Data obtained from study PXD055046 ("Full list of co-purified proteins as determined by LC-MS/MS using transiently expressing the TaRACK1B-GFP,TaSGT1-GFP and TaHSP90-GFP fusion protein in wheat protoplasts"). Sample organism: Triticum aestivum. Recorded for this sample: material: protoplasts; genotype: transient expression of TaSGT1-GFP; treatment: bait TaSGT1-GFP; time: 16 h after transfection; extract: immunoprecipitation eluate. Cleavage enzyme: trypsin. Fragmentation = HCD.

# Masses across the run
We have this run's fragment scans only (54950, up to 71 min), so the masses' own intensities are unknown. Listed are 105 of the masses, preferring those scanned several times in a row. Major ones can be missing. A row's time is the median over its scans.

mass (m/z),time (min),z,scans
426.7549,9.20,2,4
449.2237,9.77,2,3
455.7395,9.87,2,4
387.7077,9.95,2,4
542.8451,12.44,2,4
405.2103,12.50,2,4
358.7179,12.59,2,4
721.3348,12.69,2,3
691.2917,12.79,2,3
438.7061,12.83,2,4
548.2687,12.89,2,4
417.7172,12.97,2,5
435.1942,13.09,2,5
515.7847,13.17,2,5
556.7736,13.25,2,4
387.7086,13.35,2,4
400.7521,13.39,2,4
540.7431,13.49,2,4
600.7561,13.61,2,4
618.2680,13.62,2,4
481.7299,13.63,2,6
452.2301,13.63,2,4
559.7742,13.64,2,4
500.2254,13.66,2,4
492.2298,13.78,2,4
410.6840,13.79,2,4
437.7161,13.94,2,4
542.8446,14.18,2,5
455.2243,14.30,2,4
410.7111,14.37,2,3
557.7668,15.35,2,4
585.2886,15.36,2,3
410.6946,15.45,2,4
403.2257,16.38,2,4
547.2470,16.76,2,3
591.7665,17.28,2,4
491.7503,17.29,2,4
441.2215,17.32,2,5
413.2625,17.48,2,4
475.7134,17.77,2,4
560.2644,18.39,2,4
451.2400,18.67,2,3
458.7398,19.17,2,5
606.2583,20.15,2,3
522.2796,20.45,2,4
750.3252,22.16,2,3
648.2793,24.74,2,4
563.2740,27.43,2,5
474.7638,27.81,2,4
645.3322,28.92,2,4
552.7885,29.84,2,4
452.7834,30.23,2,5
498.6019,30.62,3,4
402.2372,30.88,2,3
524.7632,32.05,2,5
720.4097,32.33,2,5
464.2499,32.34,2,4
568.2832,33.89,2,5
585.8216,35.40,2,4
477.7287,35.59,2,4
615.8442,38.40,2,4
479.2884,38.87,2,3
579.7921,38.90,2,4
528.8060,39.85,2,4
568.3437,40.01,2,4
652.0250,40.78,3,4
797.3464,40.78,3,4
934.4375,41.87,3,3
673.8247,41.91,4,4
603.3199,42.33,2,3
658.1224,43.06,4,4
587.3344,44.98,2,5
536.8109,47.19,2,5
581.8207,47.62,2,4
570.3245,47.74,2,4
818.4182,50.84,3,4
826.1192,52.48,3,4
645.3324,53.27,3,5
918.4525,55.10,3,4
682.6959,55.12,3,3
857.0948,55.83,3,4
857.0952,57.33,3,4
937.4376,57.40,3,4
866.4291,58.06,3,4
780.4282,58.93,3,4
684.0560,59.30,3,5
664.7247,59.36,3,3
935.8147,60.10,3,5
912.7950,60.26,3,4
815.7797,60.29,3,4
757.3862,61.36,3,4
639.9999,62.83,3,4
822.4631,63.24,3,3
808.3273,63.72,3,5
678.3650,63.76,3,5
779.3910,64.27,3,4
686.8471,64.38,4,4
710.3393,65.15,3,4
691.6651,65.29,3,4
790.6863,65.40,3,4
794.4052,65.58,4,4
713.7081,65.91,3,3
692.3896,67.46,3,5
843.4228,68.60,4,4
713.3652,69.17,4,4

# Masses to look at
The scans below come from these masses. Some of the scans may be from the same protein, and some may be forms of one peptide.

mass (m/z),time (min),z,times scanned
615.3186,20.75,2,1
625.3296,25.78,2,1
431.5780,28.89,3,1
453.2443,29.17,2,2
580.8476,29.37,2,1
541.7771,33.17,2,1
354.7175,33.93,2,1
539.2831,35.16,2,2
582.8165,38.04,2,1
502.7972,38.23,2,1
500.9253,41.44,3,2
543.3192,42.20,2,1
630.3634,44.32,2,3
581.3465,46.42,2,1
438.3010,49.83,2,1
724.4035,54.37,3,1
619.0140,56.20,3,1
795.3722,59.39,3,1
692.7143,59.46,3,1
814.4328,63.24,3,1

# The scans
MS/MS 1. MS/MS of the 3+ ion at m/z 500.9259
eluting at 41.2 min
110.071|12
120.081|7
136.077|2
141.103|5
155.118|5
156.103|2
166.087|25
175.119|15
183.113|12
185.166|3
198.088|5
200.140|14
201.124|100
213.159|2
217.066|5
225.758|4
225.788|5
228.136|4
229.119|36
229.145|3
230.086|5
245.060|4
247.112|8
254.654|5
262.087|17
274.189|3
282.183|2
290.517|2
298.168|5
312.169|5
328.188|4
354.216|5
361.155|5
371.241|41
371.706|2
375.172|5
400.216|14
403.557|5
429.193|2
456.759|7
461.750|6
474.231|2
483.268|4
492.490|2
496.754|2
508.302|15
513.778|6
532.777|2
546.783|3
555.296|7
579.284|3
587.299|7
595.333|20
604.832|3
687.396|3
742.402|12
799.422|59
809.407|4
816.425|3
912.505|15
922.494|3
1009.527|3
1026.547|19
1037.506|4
Annotation: {"175.119": "y1", "274.189": "y2", "371.241": "y3", "508.302": "y4", "254.654": "y4 2+", "595.333": "y5", "298.168": "y5 2+", "742.402": "y6", "371.706": "y6 2+", "799.422": "y7", "400.216": "y7 2+", "912.505": "y8", "456.759": "y8 2+", "1026.547": "y9", "513.778": "y9 2+", "587.299": "y10 2+", "229.119": "b2", "328.188": "b3", "354.216": "y3-NH3", "1009.527": "y9-NH3", "555.296": "y10-CH4SO 2+", "201.124": "a2", "185.166": "internal LV-CO", "200.140": "internal NL-CO", "213.159": "internal LV", "228.136": "internal NL", "247.112": "internal VM(ox)", "262.087": "internal M(ox)N", "361.155": "internal VM(ox)N", "375.172": "internal M(ox)NL", "429.193": "internal GFSH", "110.071": "Imm-H", "120.081": "Imm-F"}
Candidate: DLVM(ox)NLGFSHPVR (near certain, 99%)

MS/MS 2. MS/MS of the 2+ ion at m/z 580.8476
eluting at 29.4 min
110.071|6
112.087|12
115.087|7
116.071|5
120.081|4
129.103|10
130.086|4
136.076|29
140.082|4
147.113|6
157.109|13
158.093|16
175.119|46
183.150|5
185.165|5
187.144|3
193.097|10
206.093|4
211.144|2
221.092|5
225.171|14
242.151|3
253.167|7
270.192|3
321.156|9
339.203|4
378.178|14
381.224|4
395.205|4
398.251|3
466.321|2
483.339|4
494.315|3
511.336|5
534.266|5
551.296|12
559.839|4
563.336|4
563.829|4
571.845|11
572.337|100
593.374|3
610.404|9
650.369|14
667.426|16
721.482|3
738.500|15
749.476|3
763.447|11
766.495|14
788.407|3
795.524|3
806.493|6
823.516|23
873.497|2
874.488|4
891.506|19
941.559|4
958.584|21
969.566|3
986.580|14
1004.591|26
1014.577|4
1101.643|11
Annotation: {"175.119": "y1", "395.205": "y3", "551.296": "y5", "650.369": "y6", "763.447": "y7", "891.506": "y8", "1004.591": "y9", "270.192": "b2", "398.251": "b3", "511.336": "b4", "610.404": "b5", "667.426": "b6", "766.495": "b7", "823.516": "b8", "986.580": "b9", "157.109": "y1-H2O", "158.093": "y1-NH3", "321.156": "y2-NH3", "378.178": "y3-NH3", "534.266": "y5-NH3", "253.167": "b2-NH3", "381.224": "b3-NH3", "593.374": "b5-NH3", "806.493": "b8-NH3", "483.339": "a4", "738.500": "a7", "795.524": "a8", "958.584": "a9", "571.845": "parent-H2O 2+", "572.337": "parent-NH3 2+", "193.097": "internal GY-CO", "221.092": "internal GY", "242.151": "internal LQ", "112.087": "Imm-R-NH3", "136.076": "Imm-Y"}
Candidate: RLQLVGVGYR (near certain, 99%)

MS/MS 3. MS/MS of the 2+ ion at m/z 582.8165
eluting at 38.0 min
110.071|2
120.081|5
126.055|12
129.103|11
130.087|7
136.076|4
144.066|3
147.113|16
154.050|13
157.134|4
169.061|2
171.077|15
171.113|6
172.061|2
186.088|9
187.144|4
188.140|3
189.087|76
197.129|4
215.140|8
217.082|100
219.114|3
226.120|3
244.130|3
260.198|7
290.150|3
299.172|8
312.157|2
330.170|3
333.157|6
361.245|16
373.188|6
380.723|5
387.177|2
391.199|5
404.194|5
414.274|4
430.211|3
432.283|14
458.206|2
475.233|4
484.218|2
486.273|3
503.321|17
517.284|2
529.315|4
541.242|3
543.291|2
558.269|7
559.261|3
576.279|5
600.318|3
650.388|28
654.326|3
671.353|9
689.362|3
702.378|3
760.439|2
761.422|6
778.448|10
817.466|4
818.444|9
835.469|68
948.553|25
Annotation: {"147.113": "y1", "260.198": "y2", "361.245": "y3", "432.283": "y4", "503.321": "y5", "650.388": "y6", "778.448": "y7", "835.469": "y8", "948.553": "y9", "217.082": "b2", "330.170": "b3", "129.103": "y1-H2O", "130.087": "y1-NH3", "414.274": "y4-H2O", "760.439": "y7-H2O", "761.422": "y7-NH3", "380.723": "y7-H2O 2+", "817.466": "y8-H2O", "818.444": "y8-NH3", "312.157": "b3-H2O", "189.087": "a2", "171.113": "internal IG", "186.088": "internal GQ", "187.144": "internal TI-CO", "197.129": "internal TI-H2O", "215.140": "internal TI", "219.114": "internal FA", "226.120": "internal AAT-H2O", "244.130": "internal AAT", "290.150": "internal FAA", "299.172": "internal IGQ", "333.157": "internal GQF", "391.199": "internal FAAT", "404.194": "internal GQFA", "120.081": "Imm-F"}
Candidate: SEIGQFAATIK (near certain, 99%)

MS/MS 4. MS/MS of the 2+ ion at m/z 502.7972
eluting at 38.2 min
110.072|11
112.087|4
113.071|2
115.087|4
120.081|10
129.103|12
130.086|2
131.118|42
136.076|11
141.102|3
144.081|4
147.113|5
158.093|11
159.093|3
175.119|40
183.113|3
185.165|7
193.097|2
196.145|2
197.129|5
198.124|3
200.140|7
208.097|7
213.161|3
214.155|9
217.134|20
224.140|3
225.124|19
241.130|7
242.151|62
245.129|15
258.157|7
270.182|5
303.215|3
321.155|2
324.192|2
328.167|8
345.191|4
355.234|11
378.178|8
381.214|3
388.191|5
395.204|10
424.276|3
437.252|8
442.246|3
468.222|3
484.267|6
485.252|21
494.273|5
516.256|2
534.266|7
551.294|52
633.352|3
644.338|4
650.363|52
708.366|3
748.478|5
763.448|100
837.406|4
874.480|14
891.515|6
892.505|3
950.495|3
Compared with scan 2, this peptide measures about 156.10 Da lighter. Shared peaks include that scan's y1, y3, y5, y6 and y7. Shifted by that mass: that scan's b3 to 242.151 (b2 here), b4 to 355.234 (b3 here).
Annotation: {"175.119": "y1", "395.204": "y3", "494.273": "y4", "551.294": "y5", "650.363": "y6", "763.448": "y7", "242.151": "b2", "355.234": "b3", "158.093": "y1-NH3", "321.155": "y2-NH3", "378.178": "y3-NH3", "534.266": "y5-NH3", "874.480": "y8-NH3", "224.140": "b2-H2O", "225.124": "b2-NH3", "214.155": "a2", "185.165": "internal LV-CO", "213.161": "internal LV", "270.182": "internal LVG", "112.087": "Imm-R-NH3", "136.076": "Imm-Y"}
Candidate: LQLVGVGYR (near certain, 99%)

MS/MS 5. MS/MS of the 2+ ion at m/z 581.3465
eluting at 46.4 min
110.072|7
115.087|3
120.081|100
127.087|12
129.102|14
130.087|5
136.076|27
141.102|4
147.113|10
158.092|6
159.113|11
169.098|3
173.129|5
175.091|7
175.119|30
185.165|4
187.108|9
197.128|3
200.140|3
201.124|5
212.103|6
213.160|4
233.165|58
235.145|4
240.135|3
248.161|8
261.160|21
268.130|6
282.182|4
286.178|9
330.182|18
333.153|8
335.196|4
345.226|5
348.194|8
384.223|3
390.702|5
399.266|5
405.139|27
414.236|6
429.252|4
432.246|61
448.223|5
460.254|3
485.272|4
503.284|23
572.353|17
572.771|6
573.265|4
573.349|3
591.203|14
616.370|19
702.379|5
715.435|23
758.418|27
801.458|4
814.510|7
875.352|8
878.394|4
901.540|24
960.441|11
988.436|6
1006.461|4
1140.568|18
Annotation: {"147.113": "y1", "248.161": "y2", "335.196": "y3", "432.246": "y4", "503.284": "y5", "616.370": "y6", "715.435": "y7", "814.510": "y8", "901.540": "y9", "261.160": "b2", "348.194": "b3", "129.102": "y1-H2O", "130.087": "y1-NH3", "414.236": "y4-H2O", "485.272": "y5-H2O", "330.182": "b3-H2O", "429.252": "b4-H2O", "233.165": "a2", "141.102": "internal AP-CO", "159.113": "internal SV-CO", "169.098": "internal AP", "173.129": "internal LS-CO", "185.165": "internal VL-CO", "187.108": "internal SV", "201.124": "internal LS", "213.160": "internal VL", "282.182": "internal LAP", "286.178": "internal SVV", "120.081": "Imm-F"}
Candidate: FLSVVLAPSTK (near certain, 99%)

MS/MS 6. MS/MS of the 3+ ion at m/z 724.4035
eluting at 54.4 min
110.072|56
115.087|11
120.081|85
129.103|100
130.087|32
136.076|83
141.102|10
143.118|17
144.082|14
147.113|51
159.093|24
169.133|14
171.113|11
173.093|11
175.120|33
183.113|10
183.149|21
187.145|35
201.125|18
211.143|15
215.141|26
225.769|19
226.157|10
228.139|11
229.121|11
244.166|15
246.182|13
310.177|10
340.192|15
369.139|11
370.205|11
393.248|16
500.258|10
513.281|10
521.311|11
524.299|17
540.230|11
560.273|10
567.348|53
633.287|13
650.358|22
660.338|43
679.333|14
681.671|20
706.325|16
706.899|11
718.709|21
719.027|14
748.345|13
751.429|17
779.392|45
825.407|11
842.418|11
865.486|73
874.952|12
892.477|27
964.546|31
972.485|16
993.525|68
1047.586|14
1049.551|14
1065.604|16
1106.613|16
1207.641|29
Annotation: {"147.113": "y1", "246.182": "y2", "393.248": "y3", "521.311": "y4", "650.358": "y5", "779.392": "y6", "892.477": "y7", "993.525": "y8", "1106.613": "y9", "1207.641": "y10", "226.157": "b2", "567.348": "b5", "751.429": "b7", "865.486": "b8", "964.546": "b9", "1065.604": "b10", "129.103": "y1-H2O", "130.087": "y1-NH3", "1047.586": "b10-H2O", "524.299": "b10-H2O 2+", "183.113": "internal VT-H2O", "183.149": "internal PI-CO", "187.145": "internal TL-CO", "201.125": "internal VT", "211.143": "internal PI", "215.141": "internal TL", "120.081": "Imm-F"}
Candidate: KPIEVPSNVTLTLEEQFVK (near certain, 99%)

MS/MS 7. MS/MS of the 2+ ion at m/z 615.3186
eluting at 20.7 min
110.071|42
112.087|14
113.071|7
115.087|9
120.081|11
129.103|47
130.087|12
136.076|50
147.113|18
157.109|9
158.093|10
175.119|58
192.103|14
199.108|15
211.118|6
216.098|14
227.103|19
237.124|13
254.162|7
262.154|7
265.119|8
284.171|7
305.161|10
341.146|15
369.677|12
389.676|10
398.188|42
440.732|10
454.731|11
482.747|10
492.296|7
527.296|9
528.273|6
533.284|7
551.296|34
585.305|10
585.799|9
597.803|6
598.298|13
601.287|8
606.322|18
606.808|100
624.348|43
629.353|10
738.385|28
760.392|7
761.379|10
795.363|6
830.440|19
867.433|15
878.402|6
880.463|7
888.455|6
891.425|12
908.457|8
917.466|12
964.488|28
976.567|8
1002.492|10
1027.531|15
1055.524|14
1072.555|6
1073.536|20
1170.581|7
Annotation: {"175.119": "y1", "492.296": "y4", "629.353": "y5", "760.392": "y6", "888.455": "y7", "1002.492": "y8", "1073.536": "y9", "601.287": "b5", "369.677": "b6 2+", "795.363": "b7", "398.188": "b7 2+", "908.457": "b8", "454.731": "b8 2+", "1055.524": "b9", "157.109": "y1-H2O", "158.093": "y1-NH3", "305.161": "y2-NH3", "211.118": "b2-NH3", "389.676": "b7-NH3 2+", "891.425": "b8-NH3", "880.463": "a8", "1027.531": "a9", "606.322": "parent-H2O 2+", "606.808": "parent-NH3 2+", "110.071": "Imm-H", "112.087": "Imm-R-NH3", "120.081": "Imm-F"}
Candidate: RANQMHGLFR (near certain, 99%)

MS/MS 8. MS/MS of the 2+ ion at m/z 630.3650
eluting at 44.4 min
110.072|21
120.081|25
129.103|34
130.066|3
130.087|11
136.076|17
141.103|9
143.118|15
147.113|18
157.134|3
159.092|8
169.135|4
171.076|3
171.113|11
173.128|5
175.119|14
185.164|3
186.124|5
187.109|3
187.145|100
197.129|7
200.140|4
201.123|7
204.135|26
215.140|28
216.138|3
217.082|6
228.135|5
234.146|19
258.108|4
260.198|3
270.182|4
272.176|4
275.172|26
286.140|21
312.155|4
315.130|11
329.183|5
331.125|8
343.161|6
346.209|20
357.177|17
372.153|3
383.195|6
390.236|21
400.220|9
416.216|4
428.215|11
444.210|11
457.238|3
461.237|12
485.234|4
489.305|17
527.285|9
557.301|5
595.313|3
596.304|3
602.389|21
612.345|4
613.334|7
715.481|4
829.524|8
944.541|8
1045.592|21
Annotation: {"147.113": "y1", "234.146": "y2", "390.236": "y4", "489.305": "y5", "602.389": "y6", "829.524": "y8", "944.541": "y9", "1045.592": "y10", "215.140": "b2", "129.103": "y1-H2O", "130.087": "y1-NH3", "216.138": "y2-H2O", "197.129": "b2-H2O", "187.145": "a2", "270.182": "internal IVG", "331.125": "internal TDN", "343.161": "internal DNI", "444.210": "internal LTDN"}
Candidate: TLTDNIIVGVSK (near certain, 99%)

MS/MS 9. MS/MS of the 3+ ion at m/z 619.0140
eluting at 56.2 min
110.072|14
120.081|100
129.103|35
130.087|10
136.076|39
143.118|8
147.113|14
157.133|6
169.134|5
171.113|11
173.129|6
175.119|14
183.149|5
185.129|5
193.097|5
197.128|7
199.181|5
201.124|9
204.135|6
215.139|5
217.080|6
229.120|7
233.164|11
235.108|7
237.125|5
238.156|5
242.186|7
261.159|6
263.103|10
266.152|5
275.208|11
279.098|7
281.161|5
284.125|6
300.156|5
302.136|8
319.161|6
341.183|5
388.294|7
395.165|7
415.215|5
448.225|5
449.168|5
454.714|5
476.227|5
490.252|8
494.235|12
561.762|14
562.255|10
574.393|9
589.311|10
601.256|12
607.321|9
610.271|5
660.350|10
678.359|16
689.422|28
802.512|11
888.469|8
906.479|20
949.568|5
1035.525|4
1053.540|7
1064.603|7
Annotation: {"147.113": "y1", "275.208": "y2", "388.294": "y3", "574.393": "y5", "689.422": "y6", "802.512": "y7", "949.568": "y8", "1064.603": "y9", "395.165": "b4", "494.235": "b5", "607.321": "b6", "678.359": "b7", "906.479": "b9", "1053.540": "b10", "129.103": "y1-H2O", "130.087": "y1-NH3", "476.227": "b5-H2O", "589.311": "b6-H2O", "660.350": "b7-H2O", "888.469": "b9-H2O", "1035.525": "b10-H2O", "157.133": "internal IA-CO", "185.129": "internal IA", "201.124": "internal LD-CO", "229.120": "internal LD", "233.164": "internal FI-CO", "235.108": "internal DF-CO", "242.186": "internal IK", "261.159": "internal FI", "263.103": "internal DF", "284.125": "internal DSV-H2O", "300.156": "internal ALD", "302.136": "internal DSV", "110.072": "Imm-H", "120.081": "Imm-F"}
Candidate: EAGHVIALDFIDSVIKK (near certain, 99%)

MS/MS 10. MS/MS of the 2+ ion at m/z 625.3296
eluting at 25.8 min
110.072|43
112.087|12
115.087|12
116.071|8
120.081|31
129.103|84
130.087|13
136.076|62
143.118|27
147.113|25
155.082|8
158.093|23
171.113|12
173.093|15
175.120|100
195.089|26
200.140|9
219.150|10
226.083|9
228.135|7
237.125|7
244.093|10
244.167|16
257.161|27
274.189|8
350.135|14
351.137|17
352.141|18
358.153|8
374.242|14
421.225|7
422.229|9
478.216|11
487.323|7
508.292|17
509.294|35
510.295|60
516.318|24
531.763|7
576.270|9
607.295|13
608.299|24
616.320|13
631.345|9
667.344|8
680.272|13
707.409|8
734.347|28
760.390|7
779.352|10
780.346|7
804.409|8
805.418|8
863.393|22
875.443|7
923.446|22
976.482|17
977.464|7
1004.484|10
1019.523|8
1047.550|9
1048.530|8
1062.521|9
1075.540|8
Annotation: {"175.120": "y1", "274.189": "y2", "516.318": "y4", "631.345": "y5", "760.390": "y6", "923.446": "y7", "171.113": "b2", "734.347": "b6", "863.393": "b7", "976.482": "b8", "1075.540": "b9", "158.093": "y1-NH3", "257.161": "y2-NH3", "1062.521": "y8-NH3", "531.763": "y8-NH3 2+", "143.118": "a2", "1047.550": "a9", "616.320": "parent-H2O 2+", "112.087": "Imm-R-NH3", "136.076": "Imm-Y"}
Candidate: GIRYQ(deam)DEIVR (near certain, 99%)

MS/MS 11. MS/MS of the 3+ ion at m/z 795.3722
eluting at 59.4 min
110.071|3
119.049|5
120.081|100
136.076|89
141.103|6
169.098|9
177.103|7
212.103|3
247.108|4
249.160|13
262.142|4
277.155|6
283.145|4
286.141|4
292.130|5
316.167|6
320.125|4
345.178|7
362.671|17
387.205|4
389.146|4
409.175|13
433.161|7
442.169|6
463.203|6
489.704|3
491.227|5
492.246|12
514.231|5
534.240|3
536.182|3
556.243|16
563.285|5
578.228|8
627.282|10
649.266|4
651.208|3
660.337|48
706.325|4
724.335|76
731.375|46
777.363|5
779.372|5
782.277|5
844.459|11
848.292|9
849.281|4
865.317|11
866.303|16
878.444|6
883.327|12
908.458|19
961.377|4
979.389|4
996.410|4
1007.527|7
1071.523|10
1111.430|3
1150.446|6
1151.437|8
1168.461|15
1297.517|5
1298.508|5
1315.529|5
Annotation: -
Candidate: no peptide assigned

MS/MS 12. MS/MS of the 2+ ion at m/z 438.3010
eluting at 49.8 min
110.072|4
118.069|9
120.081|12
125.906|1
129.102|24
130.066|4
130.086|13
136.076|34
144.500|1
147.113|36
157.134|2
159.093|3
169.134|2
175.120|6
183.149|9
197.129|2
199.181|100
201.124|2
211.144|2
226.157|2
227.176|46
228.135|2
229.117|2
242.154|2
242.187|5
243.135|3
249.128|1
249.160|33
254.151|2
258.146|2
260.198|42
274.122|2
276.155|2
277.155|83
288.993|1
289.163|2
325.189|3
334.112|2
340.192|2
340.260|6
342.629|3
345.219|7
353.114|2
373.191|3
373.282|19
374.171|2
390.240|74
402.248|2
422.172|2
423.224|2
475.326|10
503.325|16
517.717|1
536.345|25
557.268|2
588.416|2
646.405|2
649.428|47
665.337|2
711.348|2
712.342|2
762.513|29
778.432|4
Annotation: -
Candidate: not identified

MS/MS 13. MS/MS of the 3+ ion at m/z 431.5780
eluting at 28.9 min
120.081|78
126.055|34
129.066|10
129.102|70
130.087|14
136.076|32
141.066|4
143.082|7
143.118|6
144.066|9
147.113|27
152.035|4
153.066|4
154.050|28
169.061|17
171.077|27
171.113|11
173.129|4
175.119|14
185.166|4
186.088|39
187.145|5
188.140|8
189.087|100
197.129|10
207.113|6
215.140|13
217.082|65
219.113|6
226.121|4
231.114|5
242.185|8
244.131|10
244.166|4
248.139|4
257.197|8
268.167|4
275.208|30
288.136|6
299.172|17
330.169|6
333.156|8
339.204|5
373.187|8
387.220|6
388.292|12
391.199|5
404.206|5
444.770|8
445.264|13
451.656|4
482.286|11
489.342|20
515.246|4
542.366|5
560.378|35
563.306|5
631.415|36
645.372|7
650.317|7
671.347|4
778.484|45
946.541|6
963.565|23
Against scan 3, this peptide measures about 128.09 Da heavier. Shared peaks include scan 3's b2, b3 and y1. Shifted by that mass: scan 3's y2 to 388.292 (y3 here), y3 to 489.342 (y4 here), y4 to 560.378 (y5 here), y5 to 631.415 (y6 here), y6 to 778.484 (y7 here).
Annotation: {"147.113": "y1", "275.208": "y2", "388.292": "y3", "489.342": "y4", "560.378": "y5", "631.415": "y6", "778.484": "y7", "963.565": "y9", "482.286": "y9 2+", "217.082": "b2", "330.169": "b3", "515.246": "b5", "129.102": "y1-H2O", "130.087": "y1-NH3", "257.197": "y2-H2O", "542.366": "y5-H2O", "444.770": "y8-H2O 2+", "445.264": "y8-NH3 2+", "946.541": "y9-NH3", "189.087": "a2", "143.082": "internal AA", "143.118": "internal IG-CO", "171.113": "internal IG", "186.088": "internal GQ", "187.145": "internal TI-CO", "197.129": "internal TI-H2O", "215.140": "internal TI", "219.113": "internal FA", "226.121": "internal AAT-H2O", "242.185": "internal IK", "244.131": "internal AAT", "299.172": "internal IGQ", "333.156": "internal GQF", "391.199": "internal FAAT", "120.081": "Imm-F"}
Candidate: SEIGQFAATIKK (near certain, 99%)

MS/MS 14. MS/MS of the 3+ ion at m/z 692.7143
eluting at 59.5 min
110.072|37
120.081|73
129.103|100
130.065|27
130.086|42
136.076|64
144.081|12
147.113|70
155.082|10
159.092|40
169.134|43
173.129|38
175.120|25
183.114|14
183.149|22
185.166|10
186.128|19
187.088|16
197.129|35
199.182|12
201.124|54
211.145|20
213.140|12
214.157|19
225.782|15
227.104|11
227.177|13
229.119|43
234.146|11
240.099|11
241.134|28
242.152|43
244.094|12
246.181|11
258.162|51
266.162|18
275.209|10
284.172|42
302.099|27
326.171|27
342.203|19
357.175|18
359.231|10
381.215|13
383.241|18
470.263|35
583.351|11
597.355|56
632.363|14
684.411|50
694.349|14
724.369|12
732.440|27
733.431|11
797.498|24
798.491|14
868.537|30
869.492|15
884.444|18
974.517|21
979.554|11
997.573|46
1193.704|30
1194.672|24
Annotation: {"147.113": "y1", "284.172": "y2", "383.241": "y3", "684.411": "y6", "797.498": "y7", "868.537": "y8", "997.573": "y9", "1193.704": "y11", "597.355": "y11 2+", "229.119": "b2", "342.203": "b3", "470.263": "b4", "583.351": "b5", "129.103": "y1-H2O", "130.086": "y1-NH3", "266.162": "y2-H2O", "979.554": "y9-H2O", "201.124": "a2", "326.171": "internal EPV", "110.072": "Imm-H"}
Candidate: LDIQINGEPVEALSTIVHK (near certain, 99%)

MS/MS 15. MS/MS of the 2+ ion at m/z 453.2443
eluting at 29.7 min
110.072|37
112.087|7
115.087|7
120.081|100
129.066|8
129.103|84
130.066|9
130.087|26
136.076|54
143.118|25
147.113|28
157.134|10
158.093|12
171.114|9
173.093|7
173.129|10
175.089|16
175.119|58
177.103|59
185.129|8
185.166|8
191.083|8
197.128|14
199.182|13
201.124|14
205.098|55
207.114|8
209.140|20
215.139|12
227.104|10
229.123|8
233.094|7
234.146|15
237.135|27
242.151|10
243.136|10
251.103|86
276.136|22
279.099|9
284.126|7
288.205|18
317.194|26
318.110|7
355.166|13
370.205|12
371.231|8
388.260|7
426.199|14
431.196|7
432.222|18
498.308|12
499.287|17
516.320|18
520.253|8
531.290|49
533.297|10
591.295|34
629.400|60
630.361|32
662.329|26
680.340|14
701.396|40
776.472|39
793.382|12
Annotation: {"175.119": "y1", "317.194": "y3", "432.222": "y4", "531.290": "y5", "630.361": "y6", "701.396": "y7", "205.098": "b2", "276.136": "b3", "158.093": "y1-NH3", "177.103": "a2", "112.087": "Imm-R-NH3", "120.081": "Imm-F"}
Candidate: GFAVVDAAR (near certain, 99%)

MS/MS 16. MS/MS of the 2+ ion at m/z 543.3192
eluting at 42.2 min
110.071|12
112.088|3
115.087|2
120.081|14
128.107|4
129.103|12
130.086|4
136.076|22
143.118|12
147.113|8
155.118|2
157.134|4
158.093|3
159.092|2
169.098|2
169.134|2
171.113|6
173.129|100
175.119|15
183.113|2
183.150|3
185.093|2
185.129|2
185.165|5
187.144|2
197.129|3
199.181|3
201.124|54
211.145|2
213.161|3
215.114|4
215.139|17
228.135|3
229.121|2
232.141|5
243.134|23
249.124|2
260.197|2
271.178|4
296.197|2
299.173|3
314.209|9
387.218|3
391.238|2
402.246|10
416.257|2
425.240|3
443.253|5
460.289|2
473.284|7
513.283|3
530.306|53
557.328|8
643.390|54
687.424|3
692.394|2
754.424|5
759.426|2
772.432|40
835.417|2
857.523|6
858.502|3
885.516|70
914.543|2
Annotation: {"175.119": "y1", "232.141": "y2", "402.246": "y4", "473.284": "y5", "530.306": "y6", "643.390": "y7", "772.432": "y8", "885.516": "y9", "201.124": "b2", "314.209": "b3", "443.253": "b4", "158.093": "y1-NH3", "215.114": "y2-NH3", "513.283": "y6-NH3", "754.424": "y8-H2O", "183.113": "b2-H2O", "296.197": "b3-H2O", "425.240": "b4-H2O", "173.129": "a2", "143.118": "internal LG-CO", "171.113": "internal LG", "185.165": "internal VL-CO", "213.161": "internal VL", "215.139": "internal LE-CO", "228.135": "internal GIG", "243.134": "internal LE", "299.173": "internal LGAG", "112.088": "Imm-R-NH3"}
Candidate: TVLELGAGIGR (near certain, 99%)

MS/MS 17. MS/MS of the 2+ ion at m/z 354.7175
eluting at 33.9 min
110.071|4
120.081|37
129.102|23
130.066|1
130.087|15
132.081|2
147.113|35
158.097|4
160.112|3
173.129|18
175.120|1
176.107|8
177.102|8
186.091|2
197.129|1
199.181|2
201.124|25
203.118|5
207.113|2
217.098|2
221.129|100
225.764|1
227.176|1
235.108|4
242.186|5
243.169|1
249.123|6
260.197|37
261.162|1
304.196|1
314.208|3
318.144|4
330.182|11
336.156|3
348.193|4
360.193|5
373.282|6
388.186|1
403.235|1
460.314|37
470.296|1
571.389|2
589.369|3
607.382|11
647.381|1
Annotation: -
Candidate: no confident match

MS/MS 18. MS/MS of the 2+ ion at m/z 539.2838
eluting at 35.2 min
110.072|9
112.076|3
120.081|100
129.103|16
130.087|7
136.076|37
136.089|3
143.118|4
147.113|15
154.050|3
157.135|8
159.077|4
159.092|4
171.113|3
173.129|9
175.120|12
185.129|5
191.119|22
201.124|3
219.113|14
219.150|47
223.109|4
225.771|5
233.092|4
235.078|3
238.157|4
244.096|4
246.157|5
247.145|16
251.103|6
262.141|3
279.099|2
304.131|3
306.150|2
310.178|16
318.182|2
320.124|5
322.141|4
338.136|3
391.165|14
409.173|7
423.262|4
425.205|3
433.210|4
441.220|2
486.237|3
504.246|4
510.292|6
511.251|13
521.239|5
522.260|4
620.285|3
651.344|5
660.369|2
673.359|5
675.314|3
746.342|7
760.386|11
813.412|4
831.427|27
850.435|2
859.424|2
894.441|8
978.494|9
Annotation: {"147.113": "y1", "310.178": "y2", "423.262": "y3", "510.292": "y4", "673.359": "y5", "760.386": "y6", "831.427": "y7", "978.494": "y8", "247.145": "b2", "318.182": "b3", "129.103": "y1-H2O", "130.087": "y1-NH3", "813.412": "y7-H2O", "219.150": "a2", "159.077": "internal AS", "173.129": "internal SI-CO", "191.119": "internal FA-CO", "201.124": "internal SI", "219.113": "internal FA", "223.109": "internal SY-CO", "233.092": "internal SY-H2O", "251.103": "internal SY", "304.131": "internal ASY-H2O", "320.124": "internal SYS-H2O", "322.141": "internal ASY", "338.136": "internal SYS", "409.173": "internal ASYS", "120.081": "Imm-F", "136.076": "Imm-Y"}
Candidate: VFASYSIYK (near certain, 99%)

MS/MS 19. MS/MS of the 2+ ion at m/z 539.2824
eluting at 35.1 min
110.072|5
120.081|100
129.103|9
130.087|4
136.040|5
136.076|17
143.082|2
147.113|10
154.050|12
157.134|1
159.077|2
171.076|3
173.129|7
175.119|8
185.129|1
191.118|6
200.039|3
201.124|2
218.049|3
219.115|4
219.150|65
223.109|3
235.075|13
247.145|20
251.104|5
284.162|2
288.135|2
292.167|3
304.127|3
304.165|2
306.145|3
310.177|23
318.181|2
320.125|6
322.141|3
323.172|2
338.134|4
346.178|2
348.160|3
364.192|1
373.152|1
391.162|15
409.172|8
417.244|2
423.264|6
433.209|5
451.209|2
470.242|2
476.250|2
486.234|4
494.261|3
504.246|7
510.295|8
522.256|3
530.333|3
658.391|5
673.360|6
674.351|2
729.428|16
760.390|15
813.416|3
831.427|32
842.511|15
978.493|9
Same precursor as scan 18 and at about the same time. Shared peaks include that scan's y1, y2, y3, y4, y5, y6, y7 and y8.
Annotation: {"147.113": "y1", "310.177": "y2", "423.264": "y3", "510.295": "y4", "673.360": "y5", "760.390": "y6", "831.427": "y7", "978.493": "y8", "247.145": "b2", "318.181": "b3", "129.103": "y1-H2O", "130.087": "y1-NH3", "292.167": "y2-H2O", "813.416": "y7-H2O", "219.150": "a2", "159.077": "internal AS", "173.129": "internal SI-CO", "191.118": "internal FA-CO", "201.124": "internal SI", "219.115": "internal FA", "223.109": "internal SY-CO", "251.104": "internal SY", "288.135": "internal FAS-H2O", "306.145": "internal FAS", "320.125": "internal SYS-H2O", "322.141": "internal ASY", "338.134": "internal SYS", "409.172": "internal ASYS", "120.081": "Imm-F", "136.076": "Imm-Y"}
Candidate: VFASYSIYK (near certain, 99%)

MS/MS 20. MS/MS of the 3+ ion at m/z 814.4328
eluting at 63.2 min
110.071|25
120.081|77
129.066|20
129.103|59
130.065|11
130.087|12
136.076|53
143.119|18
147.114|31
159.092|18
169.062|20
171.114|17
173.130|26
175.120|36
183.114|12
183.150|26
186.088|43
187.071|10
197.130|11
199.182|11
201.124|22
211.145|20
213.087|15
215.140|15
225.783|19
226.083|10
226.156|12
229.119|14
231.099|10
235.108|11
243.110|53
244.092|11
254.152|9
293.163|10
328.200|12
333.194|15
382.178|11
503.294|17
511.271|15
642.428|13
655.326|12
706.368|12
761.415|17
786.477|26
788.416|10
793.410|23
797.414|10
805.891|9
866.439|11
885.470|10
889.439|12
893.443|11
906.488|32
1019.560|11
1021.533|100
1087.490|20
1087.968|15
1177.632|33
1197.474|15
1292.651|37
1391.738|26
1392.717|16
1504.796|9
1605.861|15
Annotation: {"147.114": "y1", "761.415": "y6", "1021.533": "y8", "511.271": "y8 2+", "1177.632": "y10", "1292.651": "y11", "1391.738": "y12", "1504.796": "y13", "1605.861": "y14", "186.088": "b2", "243.110": "b3", "129.103": "y1-H2O", "130.087": "y1-NH3", "169.062": "b2-NH3", "226.083": "b3-NH3", "143.119": "internal GI-CO", "171.114": "internal GI", "173.130": "internal VT-CO", "183.114": "internal VT-H2O", "197.130": "internal VP", "201.124": "internal VT", "215.140": "internal TL", "235.108": "internal YA", "254.152": "internal GVP", "382.178": "internal YAF", "120.081": "Imm-F", "136.076": "Imm-Y"}
Candidate: GQGIYAFVTLVDGVPYSEELRK (very likely, 90%)

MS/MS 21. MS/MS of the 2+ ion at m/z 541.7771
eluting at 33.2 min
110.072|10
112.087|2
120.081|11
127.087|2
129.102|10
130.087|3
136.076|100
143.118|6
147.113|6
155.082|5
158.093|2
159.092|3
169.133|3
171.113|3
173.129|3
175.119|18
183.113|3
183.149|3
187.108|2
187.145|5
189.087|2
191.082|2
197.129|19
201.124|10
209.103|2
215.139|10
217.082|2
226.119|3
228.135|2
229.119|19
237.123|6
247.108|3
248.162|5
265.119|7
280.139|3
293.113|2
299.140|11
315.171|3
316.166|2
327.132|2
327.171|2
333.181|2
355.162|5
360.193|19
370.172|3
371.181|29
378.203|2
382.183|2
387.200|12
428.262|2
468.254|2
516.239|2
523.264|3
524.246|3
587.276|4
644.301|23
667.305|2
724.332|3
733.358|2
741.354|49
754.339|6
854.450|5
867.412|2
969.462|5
Annotation: {"175.119": "y1", "387.200": "y3", "516.239": "y4", "587.276": "y5", "644.301": "y6", "741.354": "y7", "371.181": "y7 2+", "969.462": "y9", "229.119": "b2", "158.093": "y1-NH3", "370.172": "y3-NH3", "724.332": "y7-NH3", "201.124": "a2", "226.119": "internal PGA", "355.162": "internal PGAE", "112.087": "Imm-R-NH3"}
Candidate: IDLPGAEPDR (near certain, 99%)

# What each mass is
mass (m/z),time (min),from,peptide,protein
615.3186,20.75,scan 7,RANQMHGLFR,Large ribosomal subunit protein uL6c (A0A9R1KMM4)
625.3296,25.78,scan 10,GIRYQ(deam)DEIVR,Large ribosomal subunit protein uL6c (A0A9R1KMM4)
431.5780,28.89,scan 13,SEIGQFAATIKK,Large ribosomal subunit protein uL6c (A0A9R1KMM4)
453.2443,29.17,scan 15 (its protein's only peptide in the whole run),GFAVVDAAR,Peroxidase (A0A3B6TLZ2) (rests on one peptide)
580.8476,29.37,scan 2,RLQLVGVGYR,Large ribosomal subunit protein uL6c (A0A9R1KMM4)
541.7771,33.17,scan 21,IDLPGAEPDR,"Translation factor GUF1 homolog, chloroplastic (A0A9R1I7K3)"
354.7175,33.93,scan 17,unassigned,-
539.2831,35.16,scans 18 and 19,VFASYSIYK,"Single-stranded DNA-binding protein WHY1, chloroplastic (A0A3B6RCU8)"
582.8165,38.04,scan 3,SEIGQFAATIK,Large ribosomal subunit protein uL6c (A0A9R1KMM4)
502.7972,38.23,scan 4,LQLVGVGYR,Large ribosomal subunit protein uL6c (A0A9R1KMM4)
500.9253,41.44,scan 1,DLVM(ox)NLGFSHPVR,Large ribosomal subunit protein uL6c (A0A9R1KMM4)
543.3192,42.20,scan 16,TVLELGAGIGR,PEAMT1
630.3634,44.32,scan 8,TLTDNIIVGVSK,Large ribosomal subunit protein uL6c (A0A9R1KMM4)
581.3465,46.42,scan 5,FLSVVLAPSTK,-
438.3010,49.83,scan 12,unassigned,-
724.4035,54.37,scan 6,KPIEVPSNVTLTLEEQFVK,Large ribosomal subunit protein uL6c (A0A9R1KMM4)
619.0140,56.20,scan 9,EAGHVIALDFIDSVIKK,PEAMT1
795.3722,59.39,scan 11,unassigned,-
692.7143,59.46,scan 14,LDIQINGEPVEALSTIVHK,"Translation factor GUF1 homolog, chloroplastic (A0A9R1I7K3)"
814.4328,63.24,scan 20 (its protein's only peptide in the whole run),GQGIYAFVTLVDGVPYSEELRK,Acetyl-coenzyme A synthetase (A0A9R1LNK8) (rests on one peptide)

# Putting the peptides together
- Scans 1, 2, 3, 4, 6, 7, 8, 10 and 13: 9 peptides of Large ribosomal subunit protein uL6c (CFC21_066534, A0A9R1KMM4). These scans cover residues 52-70, 106-127, 132-141, 148-160, 185-196 and 207-216 of its 226 residues.
- Scans 9 and 16: 2 peptides of Phosphoethanolamine N-methyltransferase 1 (PEAMT1, Q8VYX1). These scans cover residues 63-73 and 81-97 of its 498 residues.
- Scans 14 and 21: 2 peptides of Translation factor GUF1 homolog, chloroplastic (CFC21_082701, A0A9R1I7K3). These scans cover residues 203-212 and 554-572 of its 670 residues.